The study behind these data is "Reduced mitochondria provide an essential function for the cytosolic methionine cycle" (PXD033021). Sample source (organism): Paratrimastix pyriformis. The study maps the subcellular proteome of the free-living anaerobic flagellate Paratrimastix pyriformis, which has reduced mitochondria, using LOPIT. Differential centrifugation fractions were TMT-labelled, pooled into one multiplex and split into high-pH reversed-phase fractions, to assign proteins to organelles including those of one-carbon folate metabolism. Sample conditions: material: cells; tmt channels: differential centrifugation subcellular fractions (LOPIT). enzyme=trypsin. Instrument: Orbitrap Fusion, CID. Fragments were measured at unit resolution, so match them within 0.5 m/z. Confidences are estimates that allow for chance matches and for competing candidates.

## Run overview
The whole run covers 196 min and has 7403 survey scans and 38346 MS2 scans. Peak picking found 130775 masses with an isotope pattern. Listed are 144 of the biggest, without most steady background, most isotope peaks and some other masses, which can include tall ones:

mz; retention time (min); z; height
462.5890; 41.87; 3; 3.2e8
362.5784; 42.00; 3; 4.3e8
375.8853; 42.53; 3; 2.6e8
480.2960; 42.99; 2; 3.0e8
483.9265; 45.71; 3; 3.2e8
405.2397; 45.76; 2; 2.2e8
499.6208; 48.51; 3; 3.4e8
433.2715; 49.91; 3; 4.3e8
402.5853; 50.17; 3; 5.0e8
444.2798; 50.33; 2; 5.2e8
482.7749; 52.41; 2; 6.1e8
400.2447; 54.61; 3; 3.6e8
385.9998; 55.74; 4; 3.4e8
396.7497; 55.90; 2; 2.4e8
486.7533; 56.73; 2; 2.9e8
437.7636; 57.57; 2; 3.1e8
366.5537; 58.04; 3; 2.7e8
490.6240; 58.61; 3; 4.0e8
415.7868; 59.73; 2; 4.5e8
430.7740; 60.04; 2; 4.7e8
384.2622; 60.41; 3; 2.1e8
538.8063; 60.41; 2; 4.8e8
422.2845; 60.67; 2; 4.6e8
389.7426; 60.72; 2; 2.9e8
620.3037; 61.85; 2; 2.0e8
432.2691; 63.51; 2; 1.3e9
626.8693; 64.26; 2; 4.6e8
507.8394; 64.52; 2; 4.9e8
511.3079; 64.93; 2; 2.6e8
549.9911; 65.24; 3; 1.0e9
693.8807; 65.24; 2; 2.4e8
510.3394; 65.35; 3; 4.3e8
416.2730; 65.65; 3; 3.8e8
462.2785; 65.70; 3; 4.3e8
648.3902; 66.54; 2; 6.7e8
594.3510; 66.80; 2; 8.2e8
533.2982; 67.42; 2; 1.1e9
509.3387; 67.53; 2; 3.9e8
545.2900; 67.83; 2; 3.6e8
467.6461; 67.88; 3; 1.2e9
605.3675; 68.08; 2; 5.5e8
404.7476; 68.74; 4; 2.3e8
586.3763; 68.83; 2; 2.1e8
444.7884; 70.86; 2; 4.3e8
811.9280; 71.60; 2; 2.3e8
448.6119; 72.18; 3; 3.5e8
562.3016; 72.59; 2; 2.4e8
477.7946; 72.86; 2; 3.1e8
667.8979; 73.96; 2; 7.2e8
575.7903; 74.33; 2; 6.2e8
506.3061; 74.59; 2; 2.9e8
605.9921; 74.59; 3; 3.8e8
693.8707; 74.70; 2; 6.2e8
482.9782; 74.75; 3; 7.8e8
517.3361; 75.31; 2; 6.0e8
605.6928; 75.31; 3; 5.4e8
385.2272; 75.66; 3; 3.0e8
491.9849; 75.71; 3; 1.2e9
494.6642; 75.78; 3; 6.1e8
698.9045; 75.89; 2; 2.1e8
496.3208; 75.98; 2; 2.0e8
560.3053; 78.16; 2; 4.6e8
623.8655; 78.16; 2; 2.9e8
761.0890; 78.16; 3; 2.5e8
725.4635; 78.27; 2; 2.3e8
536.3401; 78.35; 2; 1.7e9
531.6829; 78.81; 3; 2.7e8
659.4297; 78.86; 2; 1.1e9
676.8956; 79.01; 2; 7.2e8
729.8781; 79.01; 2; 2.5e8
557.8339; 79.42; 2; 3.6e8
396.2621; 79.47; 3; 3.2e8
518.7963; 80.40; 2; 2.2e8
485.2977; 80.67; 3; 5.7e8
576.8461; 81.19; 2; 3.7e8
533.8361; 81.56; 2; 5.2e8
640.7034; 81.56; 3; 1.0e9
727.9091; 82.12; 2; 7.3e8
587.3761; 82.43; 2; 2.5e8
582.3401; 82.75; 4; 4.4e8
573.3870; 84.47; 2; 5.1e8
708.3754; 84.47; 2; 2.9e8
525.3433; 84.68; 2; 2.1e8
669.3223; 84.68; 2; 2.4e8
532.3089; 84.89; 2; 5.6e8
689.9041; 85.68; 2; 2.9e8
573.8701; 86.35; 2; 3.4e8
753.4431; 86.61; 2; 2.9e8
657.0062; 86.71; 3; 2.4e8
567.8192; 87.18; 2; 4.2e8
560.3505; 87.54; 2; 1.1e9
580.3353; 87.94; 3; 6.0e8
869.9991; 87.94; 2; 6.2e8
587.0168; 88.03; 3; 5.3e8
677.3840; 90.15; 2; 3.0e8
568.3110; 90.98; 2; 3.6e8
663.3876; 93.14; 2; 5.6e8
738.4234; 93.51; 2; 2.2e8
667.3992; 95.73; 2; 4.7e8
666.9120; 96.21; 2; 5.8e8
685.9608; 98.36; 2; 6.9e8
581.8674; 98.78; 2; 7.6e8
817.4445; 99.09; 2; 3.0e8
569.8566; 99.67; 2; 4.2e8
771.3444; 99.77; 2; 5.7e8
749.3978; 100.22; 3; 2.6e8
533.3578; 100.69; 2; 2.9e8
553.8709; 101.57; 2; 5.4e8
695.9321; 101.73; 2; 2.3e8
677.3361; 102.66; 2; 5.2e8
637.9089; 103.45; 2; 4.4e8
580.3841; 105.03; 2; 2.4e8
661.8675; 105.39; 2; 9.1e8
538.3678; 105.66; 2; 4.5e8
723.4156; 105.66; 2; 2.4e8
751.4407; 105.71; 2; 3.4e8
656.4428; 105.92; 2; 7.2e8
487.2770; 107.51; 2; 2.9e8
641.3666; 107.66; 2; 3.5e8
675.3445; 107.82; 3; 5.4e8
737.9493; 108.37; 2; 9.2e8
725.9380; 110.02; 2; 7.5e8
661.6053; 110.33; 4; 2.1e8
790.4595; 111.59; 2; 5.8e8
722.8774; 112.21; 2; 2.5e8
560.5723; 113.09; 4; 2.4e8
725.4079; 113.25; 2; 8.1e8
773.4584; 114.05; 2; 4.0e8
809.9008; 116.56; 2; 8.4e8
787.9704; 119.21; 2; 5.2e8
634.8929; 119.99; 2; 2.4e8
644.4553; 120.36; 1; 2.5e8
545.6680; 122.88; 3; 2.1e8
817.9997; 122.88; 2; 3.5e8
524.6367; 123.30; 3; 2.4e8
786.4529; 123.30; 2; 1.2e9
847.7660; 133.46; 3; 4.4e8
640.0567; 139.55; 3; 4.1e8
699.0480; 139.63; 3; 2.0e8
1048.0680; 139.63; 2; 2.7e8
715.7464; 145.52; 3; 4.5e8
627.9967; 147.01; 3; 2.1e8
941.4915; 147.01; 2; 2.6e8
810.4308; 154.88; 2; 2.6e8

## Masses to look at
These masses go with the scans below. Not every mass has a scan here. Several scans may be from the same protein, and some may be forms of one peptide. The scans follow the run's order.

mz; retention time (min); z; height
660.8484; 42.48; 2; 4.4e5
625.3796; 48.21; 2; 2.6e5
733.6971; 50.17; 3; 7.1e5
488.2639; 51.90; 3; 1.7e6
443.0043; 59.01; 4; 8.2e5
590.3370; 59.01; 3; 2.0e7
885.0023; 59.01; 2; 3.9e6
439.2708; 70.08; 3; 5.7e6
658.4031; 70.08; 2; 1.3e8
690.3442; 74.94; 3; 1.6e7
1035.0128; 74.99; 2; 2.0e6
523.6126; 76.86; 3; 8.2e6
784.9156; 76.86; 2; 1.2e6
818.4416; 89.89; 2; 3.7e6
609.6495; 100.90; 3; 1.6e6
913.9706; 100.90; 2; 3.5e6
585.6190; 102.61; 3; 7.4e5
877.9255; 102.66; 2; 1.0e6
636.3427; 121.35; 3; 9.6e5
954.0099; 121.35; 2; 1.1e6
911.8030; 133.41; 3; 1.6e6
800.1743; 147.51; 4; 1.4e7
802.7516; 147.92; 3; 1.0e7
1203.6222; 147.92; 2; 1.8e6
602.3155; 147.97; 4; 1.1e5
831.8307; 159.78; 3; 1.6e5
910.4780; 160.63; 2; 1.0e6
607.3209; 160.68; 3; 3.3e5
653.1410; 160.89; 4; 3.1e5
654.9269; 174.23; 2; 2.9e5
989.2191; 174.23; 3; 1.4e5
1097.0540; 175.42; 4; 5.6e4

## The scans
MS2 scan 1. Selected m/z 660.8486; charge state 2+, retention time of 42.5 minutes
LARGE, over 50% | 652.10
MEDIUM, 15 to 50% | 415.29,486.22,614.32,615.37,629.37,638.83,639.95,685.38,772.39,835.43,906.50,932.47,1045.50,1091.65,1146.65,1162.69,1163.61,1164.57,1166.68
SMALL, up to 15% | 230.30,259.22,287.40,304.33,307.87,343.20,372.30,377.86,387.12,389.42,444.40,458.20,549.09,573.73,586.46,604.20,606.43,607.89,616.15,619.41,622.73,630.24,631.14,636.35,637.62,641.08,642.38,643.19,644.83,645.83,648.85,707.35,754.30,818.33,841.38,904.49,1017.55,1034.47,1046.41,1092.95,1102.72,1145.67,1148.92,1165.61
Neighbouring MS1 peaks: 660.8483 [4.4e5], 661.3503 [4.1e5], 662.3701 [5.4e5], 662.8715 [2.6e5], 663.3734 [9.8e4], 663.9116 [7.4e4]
Interpretation: (tmt)-GQAQASC(cam)LTR
Conf.: 0.99
Source protein: REJ domain (PAPYR_7298, A0ABQ8UDE2)
Assignments:
| m/z | ion |
|---|---|
| 652.10 | precursor-H2O^2 |
| 614.32 | b(4) |
| 932.47 | b(7) |
| 906.50 | y(8) |
| 685.38 | b(5) |
| 486.22 | b(3) |
| 415.29 | b(2) |
| 1146.65 | b(9) |
| 835.43 | y(7) |
| 772.39 | b(6) |
| 1045.50 | b(8) |
| 707.35 | y(6) |
| 1034.47 | y(9) |
| 636.35 | y(5) |
| 458.20 | a(3) |
| 372.30 | y(3)-NH3 |
| 818.33 | y(7)-NH3 |
| 904.49 | a(7) |
| 586.46 | a(4) |
| 1046.41 | b(8) isotope |

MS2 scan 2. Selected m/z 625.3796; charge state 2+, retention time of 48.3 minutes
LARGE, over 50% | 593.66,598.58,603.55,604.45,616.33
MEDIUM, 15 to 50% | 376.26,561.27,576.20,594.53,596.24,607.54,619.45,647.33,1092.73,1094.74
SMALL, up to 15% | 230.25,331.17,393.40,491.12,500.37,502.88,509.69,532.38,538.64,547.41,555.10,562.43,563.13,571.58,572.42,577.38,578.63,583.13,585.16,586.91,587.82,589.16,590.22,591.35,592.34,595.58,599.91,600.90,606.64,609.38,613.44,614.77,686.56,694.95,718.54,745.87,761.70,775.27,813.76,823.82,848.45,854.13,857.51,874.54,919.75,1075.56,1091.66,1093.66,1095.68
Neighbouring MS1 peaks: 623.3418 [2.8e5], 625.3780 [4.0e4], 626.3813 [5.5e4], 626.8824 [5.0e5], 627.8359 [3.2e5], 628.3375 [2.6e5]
Interpretation: (tmt)-TASSAAGVK(tmt)
Conf.: 0.95
Source protein: Histone H3 (PAPYR_6169, A0ABQ8UG10)
Assignments:
| m/z | ion |
|---|---|
| 616.33 | precursor-H2O^2 |
| 603.55 | y(4) |
| 576.20 | b(4) |
| 647.33 | b(5) |
| 376.26 | y(1) |
| 919.75 | y(8) |
| 577.38 | b(4) isotope |
| 532.38 | y(3) |
| 718.54 | b(6) |
| 848.45 | y(7) |
| 874.54 | b(8) |
| 761.70 | y(6) |
| 775.27 | b(7) |
| 331.17 | b(1) |

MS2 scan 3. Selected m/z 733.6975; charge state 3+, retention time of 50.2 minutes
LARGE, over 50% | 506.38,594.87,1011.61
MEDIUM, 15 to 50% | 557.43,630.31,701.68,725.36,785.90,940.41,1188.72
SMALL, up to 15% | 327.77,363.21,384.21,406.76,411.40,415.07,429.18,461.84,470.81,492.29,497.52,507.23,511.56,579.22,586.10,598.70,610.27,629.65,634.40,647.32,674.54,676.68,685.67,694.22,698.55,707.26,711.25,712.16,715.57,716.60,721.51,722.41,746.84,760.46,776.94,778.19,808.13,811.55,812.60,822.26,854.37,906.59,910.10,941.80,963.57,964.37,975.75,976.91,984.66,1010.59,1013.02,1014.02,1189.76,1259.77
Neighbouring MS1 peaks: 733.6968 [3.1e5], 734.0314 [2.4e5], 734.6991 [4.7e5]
Interpretation: (tmt)-AQQPASQAPQGQAQSEMGR
Conf.: 0.99
Source protein: REJ domain (PAPYR_7298, A0ABQ8UDE2)
Assignments:
| m/z | ion |
|---|---|
| 594.87 | y(11)^2 |
| 506.38 | b(8)^2 |
| 1011.61 | b(8) |
| 1188.72 | y(11) |
| 630.31 | y(12)^2 |
| 557.43 | b(3) |
| 940.41 | b(7) |
| 725.36 | b(5) |
| 984.66 | b(17)^2 |
| 579.22 | y(5) |
| 363.21 | y(3) |
| 1013.02 | b(18)^2 |
| 746.84 | b(13)^2 |
| 778.19 | y(7) |
| 470.81 | b(7)^2 |
| 707.26 | y(6) |
| 610.27 | b(10)-H2O^2 or b(10)-NH3^2 |
| 327.77 | b(4)^2 |
| 963.57 | y(9) |
| 647.32 | b(11)^2 |
| 1259.77 | y(12) |
| 906.59 | y(8) |
| 694.22 | y(13)^2 |
| 964.37 | y(9) isotope |
| 492.29 | y(4) |
| 429.18 | b(2) |
| 1189.76 | y(11) isotope |

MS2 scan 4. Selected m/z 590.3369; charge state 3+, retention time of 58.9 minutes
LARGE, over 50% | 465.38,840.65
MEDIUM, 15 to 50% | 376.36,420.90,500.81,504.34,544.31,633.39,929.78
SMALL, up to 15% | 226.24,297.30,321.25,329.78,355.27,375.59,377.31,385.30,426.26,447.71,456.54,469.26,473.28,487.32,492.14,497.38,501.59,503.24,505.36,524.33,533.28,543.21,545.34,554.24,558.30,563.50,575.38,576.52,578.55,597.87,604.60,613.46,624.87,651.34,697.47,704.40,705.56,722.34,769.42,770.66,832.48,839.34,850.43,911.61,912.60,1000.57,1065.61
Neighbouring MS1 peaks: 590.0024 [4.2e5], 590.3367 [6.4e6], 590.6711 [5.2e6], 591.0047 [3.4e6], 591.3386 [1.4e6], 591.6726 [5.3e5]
Interpretation: (tmt)-TAAAPQAPQEAQK(tmt)
Conf.: 0.99
Source protein: Reticulon domain-containing protein (PAPYR_5710, A0ABQ8UGZ4)
Assignments:
| m/z | ion |
|---|---|
| 465.38 | y(6)^2 |
| 840.65 | b(7) |
| 544.31 | b(4) |
| 504.34 | y(2) |
| 633.39 | b(11)^2 |
| 420.90 | b(7)^2 |
| 376.36 | y(1) |
| 500.81 | y(7)^2 |
| 575.38 | y(3) |
| 769.42 | b(6) |
| 613.46 | y(9)^2 |
| 597.87 | b(10)^2 |
| 385.30 | b(6)^2 |
| 704.40 | y(4) |
| 697.47 | b(12)^2 |
| 473.28 | b(3) |
| 545.34 | b(4) isotope |
| 558.30 | y(3)-NH3 |
| 533.28 | b(9)^2 |
| 505.36 | y(2) isotope |
| 576.52 | y(3) isotope |
| 1065.61 | b(9) |
| 377.31 | y(1) isotope |
| 1000.57 | y(7) |
| 705.56 | y(4) isotope |

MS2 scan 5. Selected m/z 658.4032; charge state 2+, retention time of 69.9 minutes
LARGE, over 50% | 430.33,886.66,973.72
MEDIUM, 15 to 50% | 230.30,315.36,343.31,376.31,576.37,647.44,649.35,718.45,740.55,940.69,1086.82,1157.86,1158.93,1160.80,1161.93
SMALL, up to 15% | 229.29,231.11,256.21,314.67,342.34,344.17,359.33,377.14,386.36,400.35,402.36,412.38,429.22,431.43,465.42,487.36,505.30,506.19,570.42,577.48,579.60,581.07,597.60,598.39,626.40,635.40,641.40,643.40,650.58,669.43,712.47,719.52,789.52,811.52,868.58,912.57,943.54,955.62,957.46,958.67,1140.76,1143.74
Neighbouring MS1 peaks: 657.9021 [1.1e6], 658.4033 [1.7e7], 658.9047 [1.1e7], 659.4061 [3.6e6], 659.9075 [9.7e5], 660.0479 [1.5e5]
Interpretation: (tmt)-ISPAAAAEK(tmt)
Conf.: 0.99
Source protein: Reticulon domain-containing protein (PAPYR_5710, A0ABQ8UGZ4)
Assignments:
| m/z | ion |
|---|---|
| 886.66 | y(7) |
| 973.72 | y(8) |
| 430.33 | b(2) |
| 343.31 | b(1) |
| 376.31 | y(1) |
| 940.69 | b(8) |
| 315.36 | a(1) or y(4)-H2O^2 |
| 647.44 | y(4) |
| 576.37 | y(3) |
| 649.35 | precursor-H2O^2 |
| 740.55 | b(6) |
| 718.45 | y(5) |
| 505.30 | y(2) |
| 598.39 | b(4) |
| 669.43 | b(5) |
| 811.52 | b(7) |
| 402.36 | a(2) |
| 789.52 | y(6) |
| 570.42 | a(4) |
| 641.40 | a(5) |
| 955.62 | y(8)-H2O |
| 412.38 | b(2)-H2O |
| 386.36 | y(6)-H2O^2 |
| 912.57 | a(8) |
| 377.14 | y(1) isotope |
| 868.58 | y(7)-H2O |
| 431.43 | b(2) isotope |
| 719.52 | y(5) isotope |
| 577.48 | y(3) isotope |
| 506.19 | y(2) isotope |

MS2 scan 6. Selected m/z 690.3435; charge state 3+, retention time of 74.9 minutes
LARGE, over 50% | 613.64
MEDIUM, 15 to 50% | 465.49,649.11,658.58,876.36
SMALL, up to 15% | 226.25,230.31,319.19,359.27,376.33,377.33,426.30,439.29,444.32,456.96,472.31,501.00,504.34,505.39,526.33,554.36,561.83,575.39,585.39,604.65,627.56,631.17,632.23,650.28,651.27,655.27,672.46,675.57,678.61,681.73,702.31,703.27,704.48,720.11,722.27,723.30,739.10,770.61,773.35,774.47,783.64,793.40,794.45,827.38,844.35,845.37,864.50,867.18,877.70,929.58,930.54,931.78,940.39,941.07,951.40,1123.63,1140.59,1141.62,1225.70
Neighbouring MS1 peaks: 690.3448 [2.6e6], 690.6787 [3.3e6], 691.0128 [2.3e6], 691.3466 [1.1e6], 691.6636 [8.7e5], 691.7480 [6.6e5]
Compared with scan 4, the neutral mass is about 300.02 Da heavier. Shared peaks include scan 4's y(1), y(2), y(3), y(4), y(6)^2, y(7)^2 and y(9)^2. Moved by the same mass: scan 4's b(3) to 773.35 (b(7) here), b(4) to 844.35 (b(8) here), b(7) to 1140.59 (b(11) here).
Interpretation: (ac)-M(ox)EPNTAAAPQAPQEAQK(tmt)
Conf.: 0.99
Source protein: Reticulon domain-containing protein (PAPYR_5710, A0ABQ8UGZ4)
Assignments:
| m/z | ion |
|---|---|
| 613.64 | y(9)^2 |
| 876.36 | y(15)^2 |
| 465.49 | y(6)^2 |
| 649.11 | y(10)^2 |
| 844.35 | b(8) |
| 504.34 | y(2) |
| 773.35 | b(7) |
| 845.37 | b(8) isotope |
| 501.00 | y(7)^2 |
| 376.33 | y(1) |
| 929.58 | y(6) |
| 720.11 | y(12)^2 |
| 359.27 | y(1)-NH3 |
| 575.39 | y(3) |
| 702.31 | b(6) |
| 1140.59 | b(11) |
| 1141.62 | b(11) isotope |
| 631.17 | b(5) |
| 526.33 | b(10)-H2O^2 |
| 505.39 | y(2) isotope |
| 319.19 | b(2) |
| 704.48 | y(4) |
| 675.57 | y(11)-H2O^2 |
| 703.27 | b(6) isotope |
| 1225.70 | y(9) |
| 377.33 | y(1) isotope |

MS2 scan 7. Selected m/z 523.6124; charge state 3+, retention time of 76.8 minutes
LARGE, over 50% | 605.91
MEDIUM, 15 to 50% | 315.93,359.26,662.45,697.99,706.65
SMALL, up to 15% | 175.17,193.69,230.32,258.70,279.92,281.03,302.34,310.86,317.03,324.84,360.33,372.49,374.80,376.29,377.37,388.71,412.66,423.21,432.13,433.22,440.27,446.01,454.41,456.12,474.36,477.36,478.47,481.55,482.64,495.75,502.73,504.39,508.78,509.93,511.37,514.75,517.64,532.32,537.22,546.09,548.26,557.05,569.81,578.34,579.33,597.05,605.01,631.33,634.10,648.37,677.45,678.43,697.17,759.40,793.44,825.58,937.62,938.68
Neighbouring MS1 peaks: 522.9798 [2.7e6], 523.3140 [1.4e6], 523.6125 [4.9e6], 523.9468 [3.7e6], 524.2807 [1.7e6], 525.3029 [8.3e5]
Interpretation: (tmt)-RYVQMGMDIAR
Conf.: 0.99
Source protein: Reticulon domain-containing protein (PAPYR_5710, A0ABQ8UGZ4)
Assignments:
| m/z | ion |
|---|---|
| 605.91 | b(8)^2 |
| 359.26 | y(3) |
| 662.45 | y(6) or b(9)^2 |
| 315.93 | b(3)-H2O^2 |
| 697.99 | b(10)^2 |
| 517.64 | precursor-H2O^3 |
| 446.01 | b(5)-NH3^2 |
| 793.44 | y(7) |
| 175.17 | y(1) |
| 474.36 | y(4) |
| 548.26 | b(7)^2 |
| 648.37 | b(3) |
| 360.33 | y(3) isotope |
| 454.41 | b(5)^2 |

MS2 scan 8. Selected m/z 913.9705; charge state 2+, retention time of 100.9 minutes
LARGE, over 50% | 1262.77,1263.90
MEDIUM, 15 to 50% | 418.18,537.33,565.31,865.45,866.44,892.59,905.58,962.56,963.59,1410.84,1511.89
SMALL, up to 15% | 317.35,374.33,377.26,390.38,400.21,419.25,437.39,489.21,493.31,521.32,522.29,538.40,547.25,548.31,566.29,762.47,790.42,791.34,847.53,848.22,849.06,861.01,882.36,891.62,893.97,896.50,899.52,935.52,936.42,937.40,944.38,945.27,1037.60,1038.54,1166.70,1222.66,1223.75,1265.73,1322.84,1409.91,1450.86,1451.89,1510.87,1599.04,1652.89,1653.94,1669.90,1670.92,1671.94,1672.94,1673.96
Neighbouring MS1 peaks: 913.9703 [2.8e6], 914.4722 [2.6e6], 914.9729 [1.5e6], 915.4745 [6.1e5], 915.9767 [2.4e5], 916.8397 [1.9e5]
Interpretation: (tmt)-STFPQTAPYVEMAR
Conf.: 0.99
Source protein: Reticulon domain-containing protein (PAPYR_5710, A0ABQ8UGZ4)
Assignments:
| m/z | ion |
|---|---|
| 1262.77 | y(11) |
| 565.31 | b(3) |
| 865.45 | y(7) |
| 962.56 | b(7) |
| 418.18 | b(2) |
| 537.33 | a(3) |
| 891.62 | b(6) |
| 566.29 | b(3) isotope |
| 936.42 | y(8) |
| 790.42 | b(5) |
| 1037.60 | y(9) |
| 547.25 | b(3)-H2O |
| 400.21 | b(2)-H2O |
| 317.35 | b(1) |
| 377.26 | y(3) |
| 390.38 | a(2) |
| 1510.87 | y(13) |
| 1450.86 | b(11) |
| 791.34 | b(5) isotope |
| 1653.94 | b(13) isotope |
| 489.21 | y(4)-NH3 |
| 762.47 | a(5) |
| 1652.89 | b(13) |
| 419.25 | b(2) isotope |
| 847.53 | y(7)-H2O |
| 1222.66 | b(9) |

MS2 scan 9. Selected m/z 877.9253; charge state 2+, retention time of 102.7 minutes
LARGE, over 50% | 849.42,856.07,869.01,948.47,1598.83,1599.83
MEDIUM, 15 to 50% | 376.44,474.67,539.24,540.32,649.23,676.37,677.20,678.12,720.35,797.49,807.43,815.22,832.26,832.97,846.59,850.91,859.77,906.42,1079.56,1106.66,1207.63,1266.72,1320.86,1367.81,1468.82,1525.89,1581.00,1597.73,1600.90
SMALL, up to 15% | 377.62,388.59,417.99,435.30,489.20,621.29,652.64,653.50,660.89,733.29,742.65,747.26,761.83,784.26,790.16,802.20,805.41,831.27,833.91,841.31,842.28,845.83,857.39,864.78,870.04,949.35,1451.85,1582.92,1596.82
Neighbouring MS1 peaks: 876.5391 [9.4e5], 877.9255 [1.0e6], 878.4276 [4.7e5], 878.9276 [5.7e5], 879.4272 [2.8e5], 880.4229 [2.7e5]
Interpretation: (tmt)-GTTC(cam)AEVMQIMER
Conf.: 0.99
Source protein: CBS domain-containing protein (PAPYR_13474, A0ABQ8U091)
Assignments:
| m/z | ion |
|---|---|
| 869.01 | precursor-H2O^2 |
| 849.42 | b(6) |
| 948.47 | b(7) |
| 1207.63 | b(9) |
| 1266.72 | y(10) |
| 906.42 | y(7) |
| 1320.86 | b(10) |
| 649.23 | b(4) |
| 1106.66 | y(9) |
| 1367.81 | y(11) |
| 1581.00 | b(12) |
| 1079.56 | b(8) |
| 720.35 | b(5) |
| 676.37 | y(5) |
| 1468.82 | y(12) |
| 807.43 | y(6) |
| 435.30 | y(3) |
| 949.35 | b(7) isotope |
| 1451.85 | b(11) |
| 621.29 | a(4) |
| 489.20 | b(3) |

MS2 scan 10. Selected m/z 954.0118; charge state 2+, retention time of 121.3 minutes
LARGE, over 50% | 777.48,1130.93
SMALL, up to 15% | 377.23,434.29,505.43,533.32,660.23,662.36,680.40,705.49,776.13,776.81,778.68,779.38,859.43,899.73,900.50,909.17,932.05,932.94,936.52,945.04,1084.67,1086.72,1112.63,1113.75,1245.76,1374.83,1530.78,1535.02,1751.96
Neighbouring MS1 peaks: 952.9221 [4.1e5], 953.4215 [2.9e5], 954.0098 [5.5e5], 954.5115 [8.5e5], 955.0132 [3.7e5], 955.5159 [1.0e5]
Interpretation: (tmt)-FGVEDPPLYSSITPR
Conf.: 0.99
Source protein: CBS domain-containing protein (PAPYR_13474, A0ABQ8U091)
Assignments:
| m/z | ion |
|---|---|
| 777.48 | b(5) |
| 662.36 | b(4) |
| 778.68 | b(5) isotope |
| 533.32 | b(3) |
| 1245.76 | y(11) |
| 945.04 | precursor-H2O^2 |
| 434.29 | b(2) |
| 1112.63 | y(10)-H2O |
| 377.23 | b(1) |
| 1113.75 | y(10)-H2O isotope |
| 1084.67 | b(8) |

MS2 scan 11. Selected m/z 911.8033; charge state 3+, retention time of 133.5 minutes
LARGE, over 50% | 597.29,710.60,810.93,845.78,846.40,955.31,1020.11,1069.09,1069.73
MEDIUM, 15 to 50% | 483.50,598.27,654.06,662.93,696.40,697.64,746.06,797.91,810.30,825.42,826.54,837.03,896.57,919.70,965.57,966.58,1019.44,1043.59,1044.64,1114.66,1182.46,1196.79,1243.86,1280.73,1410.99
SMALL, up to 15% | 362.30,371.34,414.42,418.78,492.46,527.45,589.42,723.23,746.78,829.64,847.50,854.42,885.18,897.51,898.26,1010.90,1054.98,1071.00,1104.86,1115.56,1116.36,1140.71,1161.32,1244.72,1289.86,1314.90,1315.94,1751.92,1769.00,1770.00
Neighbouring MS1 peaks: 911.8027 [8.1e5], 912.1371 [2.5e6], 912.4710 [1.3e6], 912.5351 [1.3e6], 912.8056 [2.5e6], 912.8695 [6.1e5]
Interpretation: (tmt)-VEQHLEPDELAEAFAEVPEPVR
Conf.: 0.99
Source protein: Vacuolar protein 8 (PAPYR_12634, A0ABQ8U601)
Assignments:
| m/z | ion |
|---|---|
| 597.29 | y(5) |
| 846.40 | b(13)^2 |
| 1069.09 | b(17)^2 |
| 710.60 | b(10)^2 |
| 955.31 | b(15)^2 |
| 696.40 | y(6) |
| 1019.44 | b(16)^2 |
| 965.57 | b(6) |
| 825.42 | y(7) |
| 1043.59 | y(9) |
| 810.30 | b(12)^2 |
| 746.06 | b(11)^2 |
| 896.57 | y(8) |
| 919.70 | b(14)^2 |
| 598.27 | y(5) isotope |
| 1114.66 | y(10) |
| 483.50 | b(6)^2 |
| 826.54 | y(7) isotope |
| 966.58 | b(6) isotope |
| 654.06 | b(9)^2 |
| 1182.46 | b(19)^2 |
| 589.42 | b(8)^2 |
| 897.51 | y(8) isotope |
| 362.30 | b(4)^2 |
| 371.34 | y(3) |
| 1115.56 | y(10) isotope |
| 1751.92 | y(16)-NH3 |
| 885.18 | y(16)^2 |
| 418.78 | b(5)^2 |
| 1769.00 | y(16) |

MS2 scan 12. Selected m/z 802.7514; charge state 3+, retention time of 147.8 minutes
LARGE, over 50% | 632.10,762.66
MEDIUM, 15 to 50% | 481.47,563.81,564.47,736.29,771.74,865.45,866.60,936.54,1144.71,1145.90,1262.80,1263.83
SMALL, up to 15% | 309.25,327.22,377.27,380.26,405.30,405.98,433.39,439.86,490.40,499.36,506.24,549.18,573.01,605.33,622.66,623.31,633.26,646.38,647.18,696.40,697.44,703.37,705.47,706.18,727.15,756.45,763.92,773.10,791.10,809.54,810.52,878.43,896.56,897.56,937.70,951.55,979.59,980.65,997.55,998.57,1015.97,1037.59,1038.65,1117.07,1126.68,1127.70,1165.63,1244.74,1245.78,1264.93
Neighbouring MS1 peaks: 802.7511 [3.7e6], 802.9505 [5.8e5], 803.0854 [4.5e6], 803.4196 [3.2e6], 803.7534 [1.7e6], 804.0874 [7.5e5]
Relative to scan 8, the neutral mass is about 579.31 Da heavier. The peaks in common include that scan's y(3), y(7), y(8), y(9) and y(11). Shifted by that mass: that scan's b(1) to 896.56 (b(6) here), b(2) to 997.55 (b(7) here), b(3) to 1144.71 (b(8) here).
Interpretation: (tmt)-GYVFLSTFPQTAPYVEMAR
Conf.: 0.99
Source protein: Reticulon domain-containing protein (PAPYR_5710, A0ABQ8UGZ4)
Assignments:
| m/z | ion |
|---|---|
| 632.10 | y(11)^2 |
| 762.66 | b(12)-H2O^2 |
| 865.45 | y(7) |
| 1144.71 | b(8) |
| 1262.80 | y(11) |
| 1263.83 | y(11) isotope |
| 866.60 | y(7) isotope |
| 736.29 | b(11)^2 |
| 771.74 | b(12)^2 |
| 936.54 | y(8) |
| 696.40 | b(4) |
| 705.47 | y(12)^2 |
| 997.55 | b(7) |
| 937.70 | y(8) isotope |
| 573.01 | b(8)^2 |
| 1037.59 | y(9) |
| 998.57 | b(7) isotope |
| 1126.68 | b(8)-H2O |
| 809.54 | b(5) |
| 506.24 | y(4) |
| 697.44 | b(4) isotope |
| 1127.70 | b(8)-H2O isotope |
| 896.56 | b(6) |
| 605.33 | y(5) |
| 897.56 | b(6) isotope |
| 1165.63 | y(10) |
| 810.52 | b(5) isotope |
| 377.27 | y(3) |

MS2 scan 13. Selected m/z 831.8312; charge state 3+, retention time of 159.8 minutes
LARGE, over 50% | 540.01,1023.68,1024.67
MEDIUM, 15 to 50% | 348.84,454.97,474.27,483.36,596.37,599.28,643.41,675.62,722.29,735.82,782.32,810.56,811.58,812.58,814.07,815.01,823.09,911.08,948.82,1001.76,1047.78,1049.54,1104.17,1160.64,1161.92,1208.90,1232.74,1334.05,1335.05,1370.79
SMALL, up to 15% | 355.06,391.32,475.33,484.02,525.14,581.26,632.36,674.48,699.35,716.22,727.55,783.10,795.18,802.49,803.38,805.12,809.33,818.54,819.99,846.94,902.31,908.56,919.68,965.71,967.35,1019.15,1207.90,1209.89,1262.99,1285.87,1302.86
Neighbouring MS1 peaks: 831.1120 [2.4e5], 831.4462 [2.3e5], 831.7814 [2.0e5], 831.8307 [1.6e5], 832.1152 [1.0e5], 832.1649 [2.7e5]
Interpretation: (tmt)-AGVAAPLVGLLAAHPDLPAELLR
Conf.: 0.90
Source protein: Vacuolar protein 8 (PAPYR_12634, A0ABQ8U601)
Assignments:
| m/z | ion |
|---|---|
| 1023.68 | y(9) |
| 1024.67 | y(9) isotope |
| 540.01 | b(10)^2 |
| 1160.64 | y(10) |
| 596.37 | b(11)^2 |
| 1334.05 | b(13) |
| 599.28 | b(5) |
| 811.58 | y(7) |
| 1335.05 | b(13) isotope |
| 1302.86 | y(12) |
| 1262.99 | b(12) |
| 965.71 | b(9) |
| 1019.15 | y(20)^2 |
| 908.56 | b(8) or y(8)-H2O |

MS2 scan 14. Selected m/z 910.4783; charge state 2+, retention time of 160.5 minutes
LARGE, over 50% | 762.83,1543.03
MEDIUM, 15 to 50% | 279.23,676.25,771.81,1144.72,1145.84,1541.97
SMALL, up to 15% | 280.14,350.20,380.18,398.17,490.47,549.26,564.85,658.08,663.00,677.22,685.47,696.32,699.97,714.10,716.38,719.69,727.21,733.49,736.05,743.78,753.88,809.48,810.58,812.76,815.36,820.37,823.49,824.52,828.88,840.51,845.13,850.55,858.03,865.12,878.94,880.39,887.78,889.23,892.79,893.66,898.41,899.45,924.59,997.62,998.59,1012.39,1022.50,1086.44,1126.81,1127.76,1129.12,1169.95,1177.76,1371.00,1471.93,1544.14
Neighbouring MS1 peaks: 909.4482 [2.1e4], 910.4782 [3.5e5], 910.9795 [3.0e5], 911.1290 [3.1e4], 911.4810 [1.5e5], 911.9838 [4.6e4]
Compared with scan 12, this peptide measures about 586.29 Da lighter. Shared peaks include that scan's b(5), b(7) and b(8). Moved by the same mass: that scan's y(7) to 279.23 (y(2) here), y(8) to 350.20 (y(3) here), y(11) to 676.25 (y(6) here).
Interpretation: (tmt)-GYVFLSTFPQTAPY
Conf.: 0.99
Source protein: Reticulon domain-containing protein (PAPYR_5710, A0ABQ8UGZ4)
Assignments:
| m/z | ion |
|---|---|
| 279.23 | y(2) |
| 1541.97 | b(12) |
| 676.25 | y(6) |
| 1144.72 | b(8) |
| 809.48 | b(5) |
| 823.49 | y(7) |
| 810.58 | b(5) isotope |
| 997.62 | b(7) |
| 824.52 | y(7) isotope |
| 549.26 | b(3) |
| 1126.81 | b(8)-H2O |
| 350.20 | y(3) |
| 924.59 | y(8) |

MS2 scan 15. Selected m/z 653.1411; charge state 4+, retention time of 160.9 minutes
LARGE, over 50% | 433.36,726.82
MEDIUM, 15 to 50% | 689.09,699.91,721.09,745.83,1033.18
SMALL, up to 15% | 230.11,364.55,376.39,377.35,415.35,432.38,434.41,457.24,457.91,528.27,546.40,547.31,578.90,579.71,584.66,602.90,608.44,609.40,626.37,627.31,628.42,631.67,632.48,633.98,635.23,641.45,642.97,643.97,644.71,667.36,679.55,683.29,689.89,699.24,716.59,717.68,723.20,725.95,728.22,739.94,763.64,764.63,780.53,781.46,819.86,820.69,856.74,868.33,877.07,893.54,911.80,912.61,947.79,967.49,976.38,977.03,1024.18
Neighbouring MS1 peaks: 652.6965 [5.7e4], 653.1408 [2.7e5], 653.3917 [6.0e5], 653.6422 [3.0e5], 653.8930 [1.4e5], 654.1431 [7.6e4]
Interpretation: (tmt)-NAIVTQGNEQLGAILAAGILGK(tmt)
Conf.: 0.90
Source protein: Selenide (PAPYR_6069, A0ABQ8UND8)
Assignments:
| m/z | ion |
|---|---|
| 433.36 | y(2) |
| 376.39 | y(1) |
| 434.41 | y(2) isotope |
| 546.40 | y(3) |
| 627.31 | b(4) |
| 716.59 | y(5) |
| 528.27 | b(3) |
| 947.79 | b(17)^2 |
| 547.31 | y(3) isotope |
| 763.64 | b(13)^2 |
| 628.42 | b(4) isotope |
| 377.35 | y(1) isotope |
| 717.68 | y(5) isotope |

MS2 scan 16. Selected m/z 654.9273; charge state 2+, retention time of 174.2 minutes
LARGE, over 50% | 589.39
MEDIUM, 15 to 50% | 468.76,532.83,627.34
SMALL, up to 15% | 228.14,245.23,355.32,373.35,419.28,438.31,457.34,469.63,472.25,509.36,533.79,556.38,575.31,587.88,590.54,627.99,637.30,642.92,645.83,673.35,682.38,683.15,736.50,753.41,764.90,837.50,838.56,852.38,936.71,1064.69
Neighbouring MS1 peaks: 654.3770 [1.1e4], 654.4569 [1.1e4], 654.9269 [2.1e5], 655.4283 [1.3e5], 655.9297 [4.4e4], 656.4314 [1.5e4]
Interpretation: (tmt)-AGVVAPLVQLL
Conf.: 0.99
Source protein: Vacuolar protein 8 (PAPYR_12634, A0ABQ8U601)
Assignments:
| m/z | ion |
|---|---|
| 627.34 | b(5) |
| 645.83 | precursor-H2O^2 |
| 936.71 | b(8) |
| 682.38 | y(6) |
| 1064.69 | b(9) |
| 837.50 | b(7) |
| 556.38 | b(4) |
| 373.35 | y(3) |
| 245.23 | y(2) |
| 753.41 | y(7) |
| 457.34 | b(3) |
| 355.32 | y(3)-H2O |
| 838.56 | b(7) isotope |

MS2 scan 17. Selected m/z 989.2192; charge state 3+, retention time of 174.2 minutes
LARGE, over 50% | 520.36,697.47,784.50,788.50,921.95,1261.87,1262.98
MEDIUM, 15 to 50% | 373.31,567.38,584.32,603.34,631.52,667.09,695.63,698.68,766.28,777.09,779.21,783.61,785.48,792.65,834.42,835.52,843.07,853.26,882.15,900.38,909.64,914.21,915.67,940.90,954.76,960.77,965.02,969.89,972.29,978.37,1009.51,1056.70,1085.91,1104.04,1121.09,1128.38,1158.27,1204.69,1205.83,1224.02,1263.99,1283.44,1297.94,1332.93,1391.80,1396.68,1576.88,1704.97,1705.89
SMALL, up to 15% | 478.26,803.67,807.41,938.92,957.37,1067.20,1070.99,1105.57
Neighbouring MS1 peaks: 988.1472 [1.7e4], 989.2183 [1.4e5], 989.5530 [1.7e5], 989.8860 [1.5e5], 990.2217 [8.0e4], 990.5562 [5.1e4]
Interpretation: (tmt)-LVAALSPGPLLADGAEGPLC(cam)SGGLFVVR
Conf.: 0.99
Source protein: REJ domain (PAPYR_7298, A0ABQ8UDE2)
Assignments:
| m/z | ion |
|---|---|
| 784.50 | b(6) |
| 1261.87 | b(11) or y(12) |
| 697.47 | b(5) |
| 520.36 | y(4) |
| 788.50 | b(15)^2 |
| 853.26 | b(16)^2 or y(17)^2 |
| 631.52 | y(12)^2 or b(11)^2 |
| 785.48 | b(6) isotope |
| 1396.68 | b(27)^2 |
| 1204.69 | y(11) |
| 584.32 | b(4) |
| 1224.02 | b(24)^2 |
| 834.42 | y(8) |
| 1704.97 | b(16) |
| 1158.27 | b(23)-H2O^2 |
| 373.31 | y(3) |
| 909.64 | y(18)^2 |
| 835.52 | y(8) isotope |
| 667.09 | b(12)^2 |
| 1705.89 | b(16) isotope |
| 1332.93 | b(12) |

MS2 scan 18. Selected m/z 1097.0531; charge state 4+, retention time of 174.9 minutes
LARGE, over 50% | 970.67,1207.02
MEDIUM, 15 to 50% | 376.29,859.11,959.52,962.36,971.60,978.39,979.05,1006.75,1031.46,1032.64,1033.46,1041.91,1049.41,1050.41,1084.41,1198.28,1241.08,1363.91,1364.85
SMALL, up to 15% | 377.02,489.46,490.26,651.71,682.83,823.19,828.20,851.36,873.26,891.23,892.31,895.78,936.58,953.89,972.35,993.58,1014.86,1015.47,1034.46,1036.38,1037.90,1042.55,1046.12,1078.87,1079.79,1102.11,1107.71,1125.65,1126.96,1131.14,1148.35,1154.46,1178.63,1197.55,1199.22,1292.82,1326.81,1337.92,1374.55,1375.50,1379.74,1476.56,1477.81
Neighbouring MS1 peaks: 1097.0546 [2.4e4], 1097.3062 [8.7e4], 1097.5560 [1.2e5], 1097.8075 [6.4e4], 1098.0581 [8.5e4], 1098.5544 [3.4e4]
Interpretation: unidentified

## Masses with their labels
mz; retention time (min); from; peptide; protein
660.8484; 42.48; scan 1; (tmt)-GQAQASC(cam)LTR; REJ domain (A0ABQ8UDE2)
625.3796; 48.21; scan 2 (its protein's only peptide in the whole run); (tmt)-TASSAAGVK(tmt); Histone H3 (A0ABQ8UG10) (rests on one peptide)
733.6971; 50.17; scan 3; (tmt)-AQQPASQAPQGQAQSEMGR; REJ domain (A0ABQ8UDE2)
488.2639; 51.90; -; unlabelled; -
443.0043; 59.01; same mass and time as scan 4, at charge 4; (tmt)-TAAAPQAPQEAQK(tmt); Reticulon domain-containing protein (A0ABQ8UGZ4)
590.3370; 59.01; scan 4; (tmt)-TAAAPQAPQEAQK(tmt); Reticulon domain-containing protein (A0ABQ8UGZ4)
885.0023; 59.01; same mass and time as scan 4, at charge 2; (tmt)-TAAAPQAPQEAQK(tmt); Reticulon domain-containing protein (A0ABQ8UGZ4)
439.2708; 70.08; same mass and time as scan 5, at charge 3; (tmt)-ISPAAAAEK(tmt); Reticulon domain-containing protein (A0ABQ8UGZ4)
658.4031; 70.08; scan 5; (tmt)-ISPAAAAEK(tmt); Reticulon domain-containing protein (A0ABQ8UGZ4)
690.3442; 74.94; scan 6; (ac)-M(ox)EPNTAAAPQAPQEAQK(tmt); Reticulon domain-containing protein (A0ABQ8UGZ4)
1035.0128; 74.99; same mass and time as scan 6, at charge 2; (ac)-M(ox)EPNTAAAPQAPQEAQK(tmt); Reticulon domain-containing protein (A0ABQ8UGZ4)
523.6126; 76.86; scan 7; (tmt)-RYVQMGMDIAR; Reticulon domain-containing protein (A0ABQ8UGZ4)
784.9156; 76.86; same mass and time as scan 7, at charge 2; (tmt)-RYVQMGMDIAR; Reticulon domain-containing protein (A0ABQ8UGZ4)
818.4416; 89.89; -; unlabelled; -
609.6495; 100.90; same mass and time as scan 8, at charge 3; (tmt)-STFPQTAPYVEMAR; Reticulon domain-containing protein (A0ABQ8UGZ4)
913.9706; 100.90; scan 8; (tmt)-STFPQTAPYVEMAR; Reticulon domain-containing protein (A0ABQ8UGZ4)
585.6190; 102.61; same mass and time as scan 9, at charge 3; (tmt)-GTTC(cam)AEVMQIMER; CBS domain-containing protein (A0ABQ8U091)
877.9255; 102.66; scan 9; (tmt)-GTTC(cam)AEVMQIMER; CBS domain-containing protein (A0ABQ8U091)
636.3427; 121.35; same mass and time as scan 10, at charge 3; (tmt)-FGVEDPPLYSSITPR; CBS domain-containing protein (A0ABQ8U091)
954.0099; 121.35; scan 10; (tmt)-FGVEDPPLYSSITPR; CBS domain-containing protein (A0ABQ8U091)
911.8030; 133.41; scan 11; (tmt)-VEQHLEPDELAEAFAEVPEPVR; Vacuolar protein 8 (A0ABQ8U601)
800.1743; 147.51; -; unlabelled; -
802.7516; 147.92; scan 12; (tmt)-GYVFLSTFPQTAPYVEMAR; Reticulon domain-containing protein (A0ABQ8UGZ4)
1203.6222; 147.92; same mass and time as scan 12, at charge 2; (tmt)-GYVFLSTFPQTAPYVEMAR; Reticulon domain-containing protein (A0ABQ8UGZ4)
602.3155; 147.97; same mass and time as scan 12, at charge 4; (tmt)-GYVFLSTFPQTAPYVEMAR; Reticulon domain-containing protein (A0ABQ8UGZ4)
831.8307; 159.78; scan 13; (tmt)-AGVAAPLVGLLAAHPDLPAELLR; Vacuolar protein 8 (A0ABQ8U601)
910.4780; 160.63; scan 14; (tmt)-GYVFLSTFPQTAPY; Reticulon domain-containing protein (A0ABQ8UGZ4)
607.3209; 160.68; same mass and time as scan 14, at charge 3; (tmt)-GYVFLSTFPQTAPY; Reticulon domain-containing protein (A0ABQ8UGZ4)
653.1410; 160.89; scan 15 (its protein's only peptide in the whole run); (tmt)-NAIVTQGNEQLGAILAAGILGK(tmt); Selenide (A0ABQ8UND8) (rests on one peptide)
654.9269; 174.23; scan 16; (tmt)-AGVVAPLVQLL; Vacuolar protein 8 (A0ABQ8U601)
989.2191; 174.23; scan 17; (tmt)-LVAALSPGPLLADGAEGPLC(cam)SGGLFVVR; REJ domain (A0ABQ8UDE2)
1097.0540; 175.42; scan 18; unlabelled; -

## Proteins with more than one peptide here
- Scans 1, 3 and 17: 3 peptides of REJ domain (PAPYR_7298, A0ABQ8UDE2). These scans cover residues 2112-2121, 3228-3255 and 5815-5833 of its 6100 residues.
- Scans 4, 5, 6, 7, 8, 12 and 14: 7 peptides of Reticulon domain-containing protein (PAPYR_5710, A0ABQ8UGZ4). These scans cover residues 1-17, 183-212 and 226-234 of its 236 residues.
- Scans 9 and 10: 2 peptides of CBS domain-containing protein (PAPYR_13474, A0ABQ8U091). These scans cover residues 92-106 and 123-135 of its 202 residues.
- Scans 11, 13 and 16: 3 peptides of Vacuolar protein 8 (PAPYR_12634, A0ABQ8U601). These scans cover residues 387-408, 547-557 and 1361-1383 of its 1502 residues.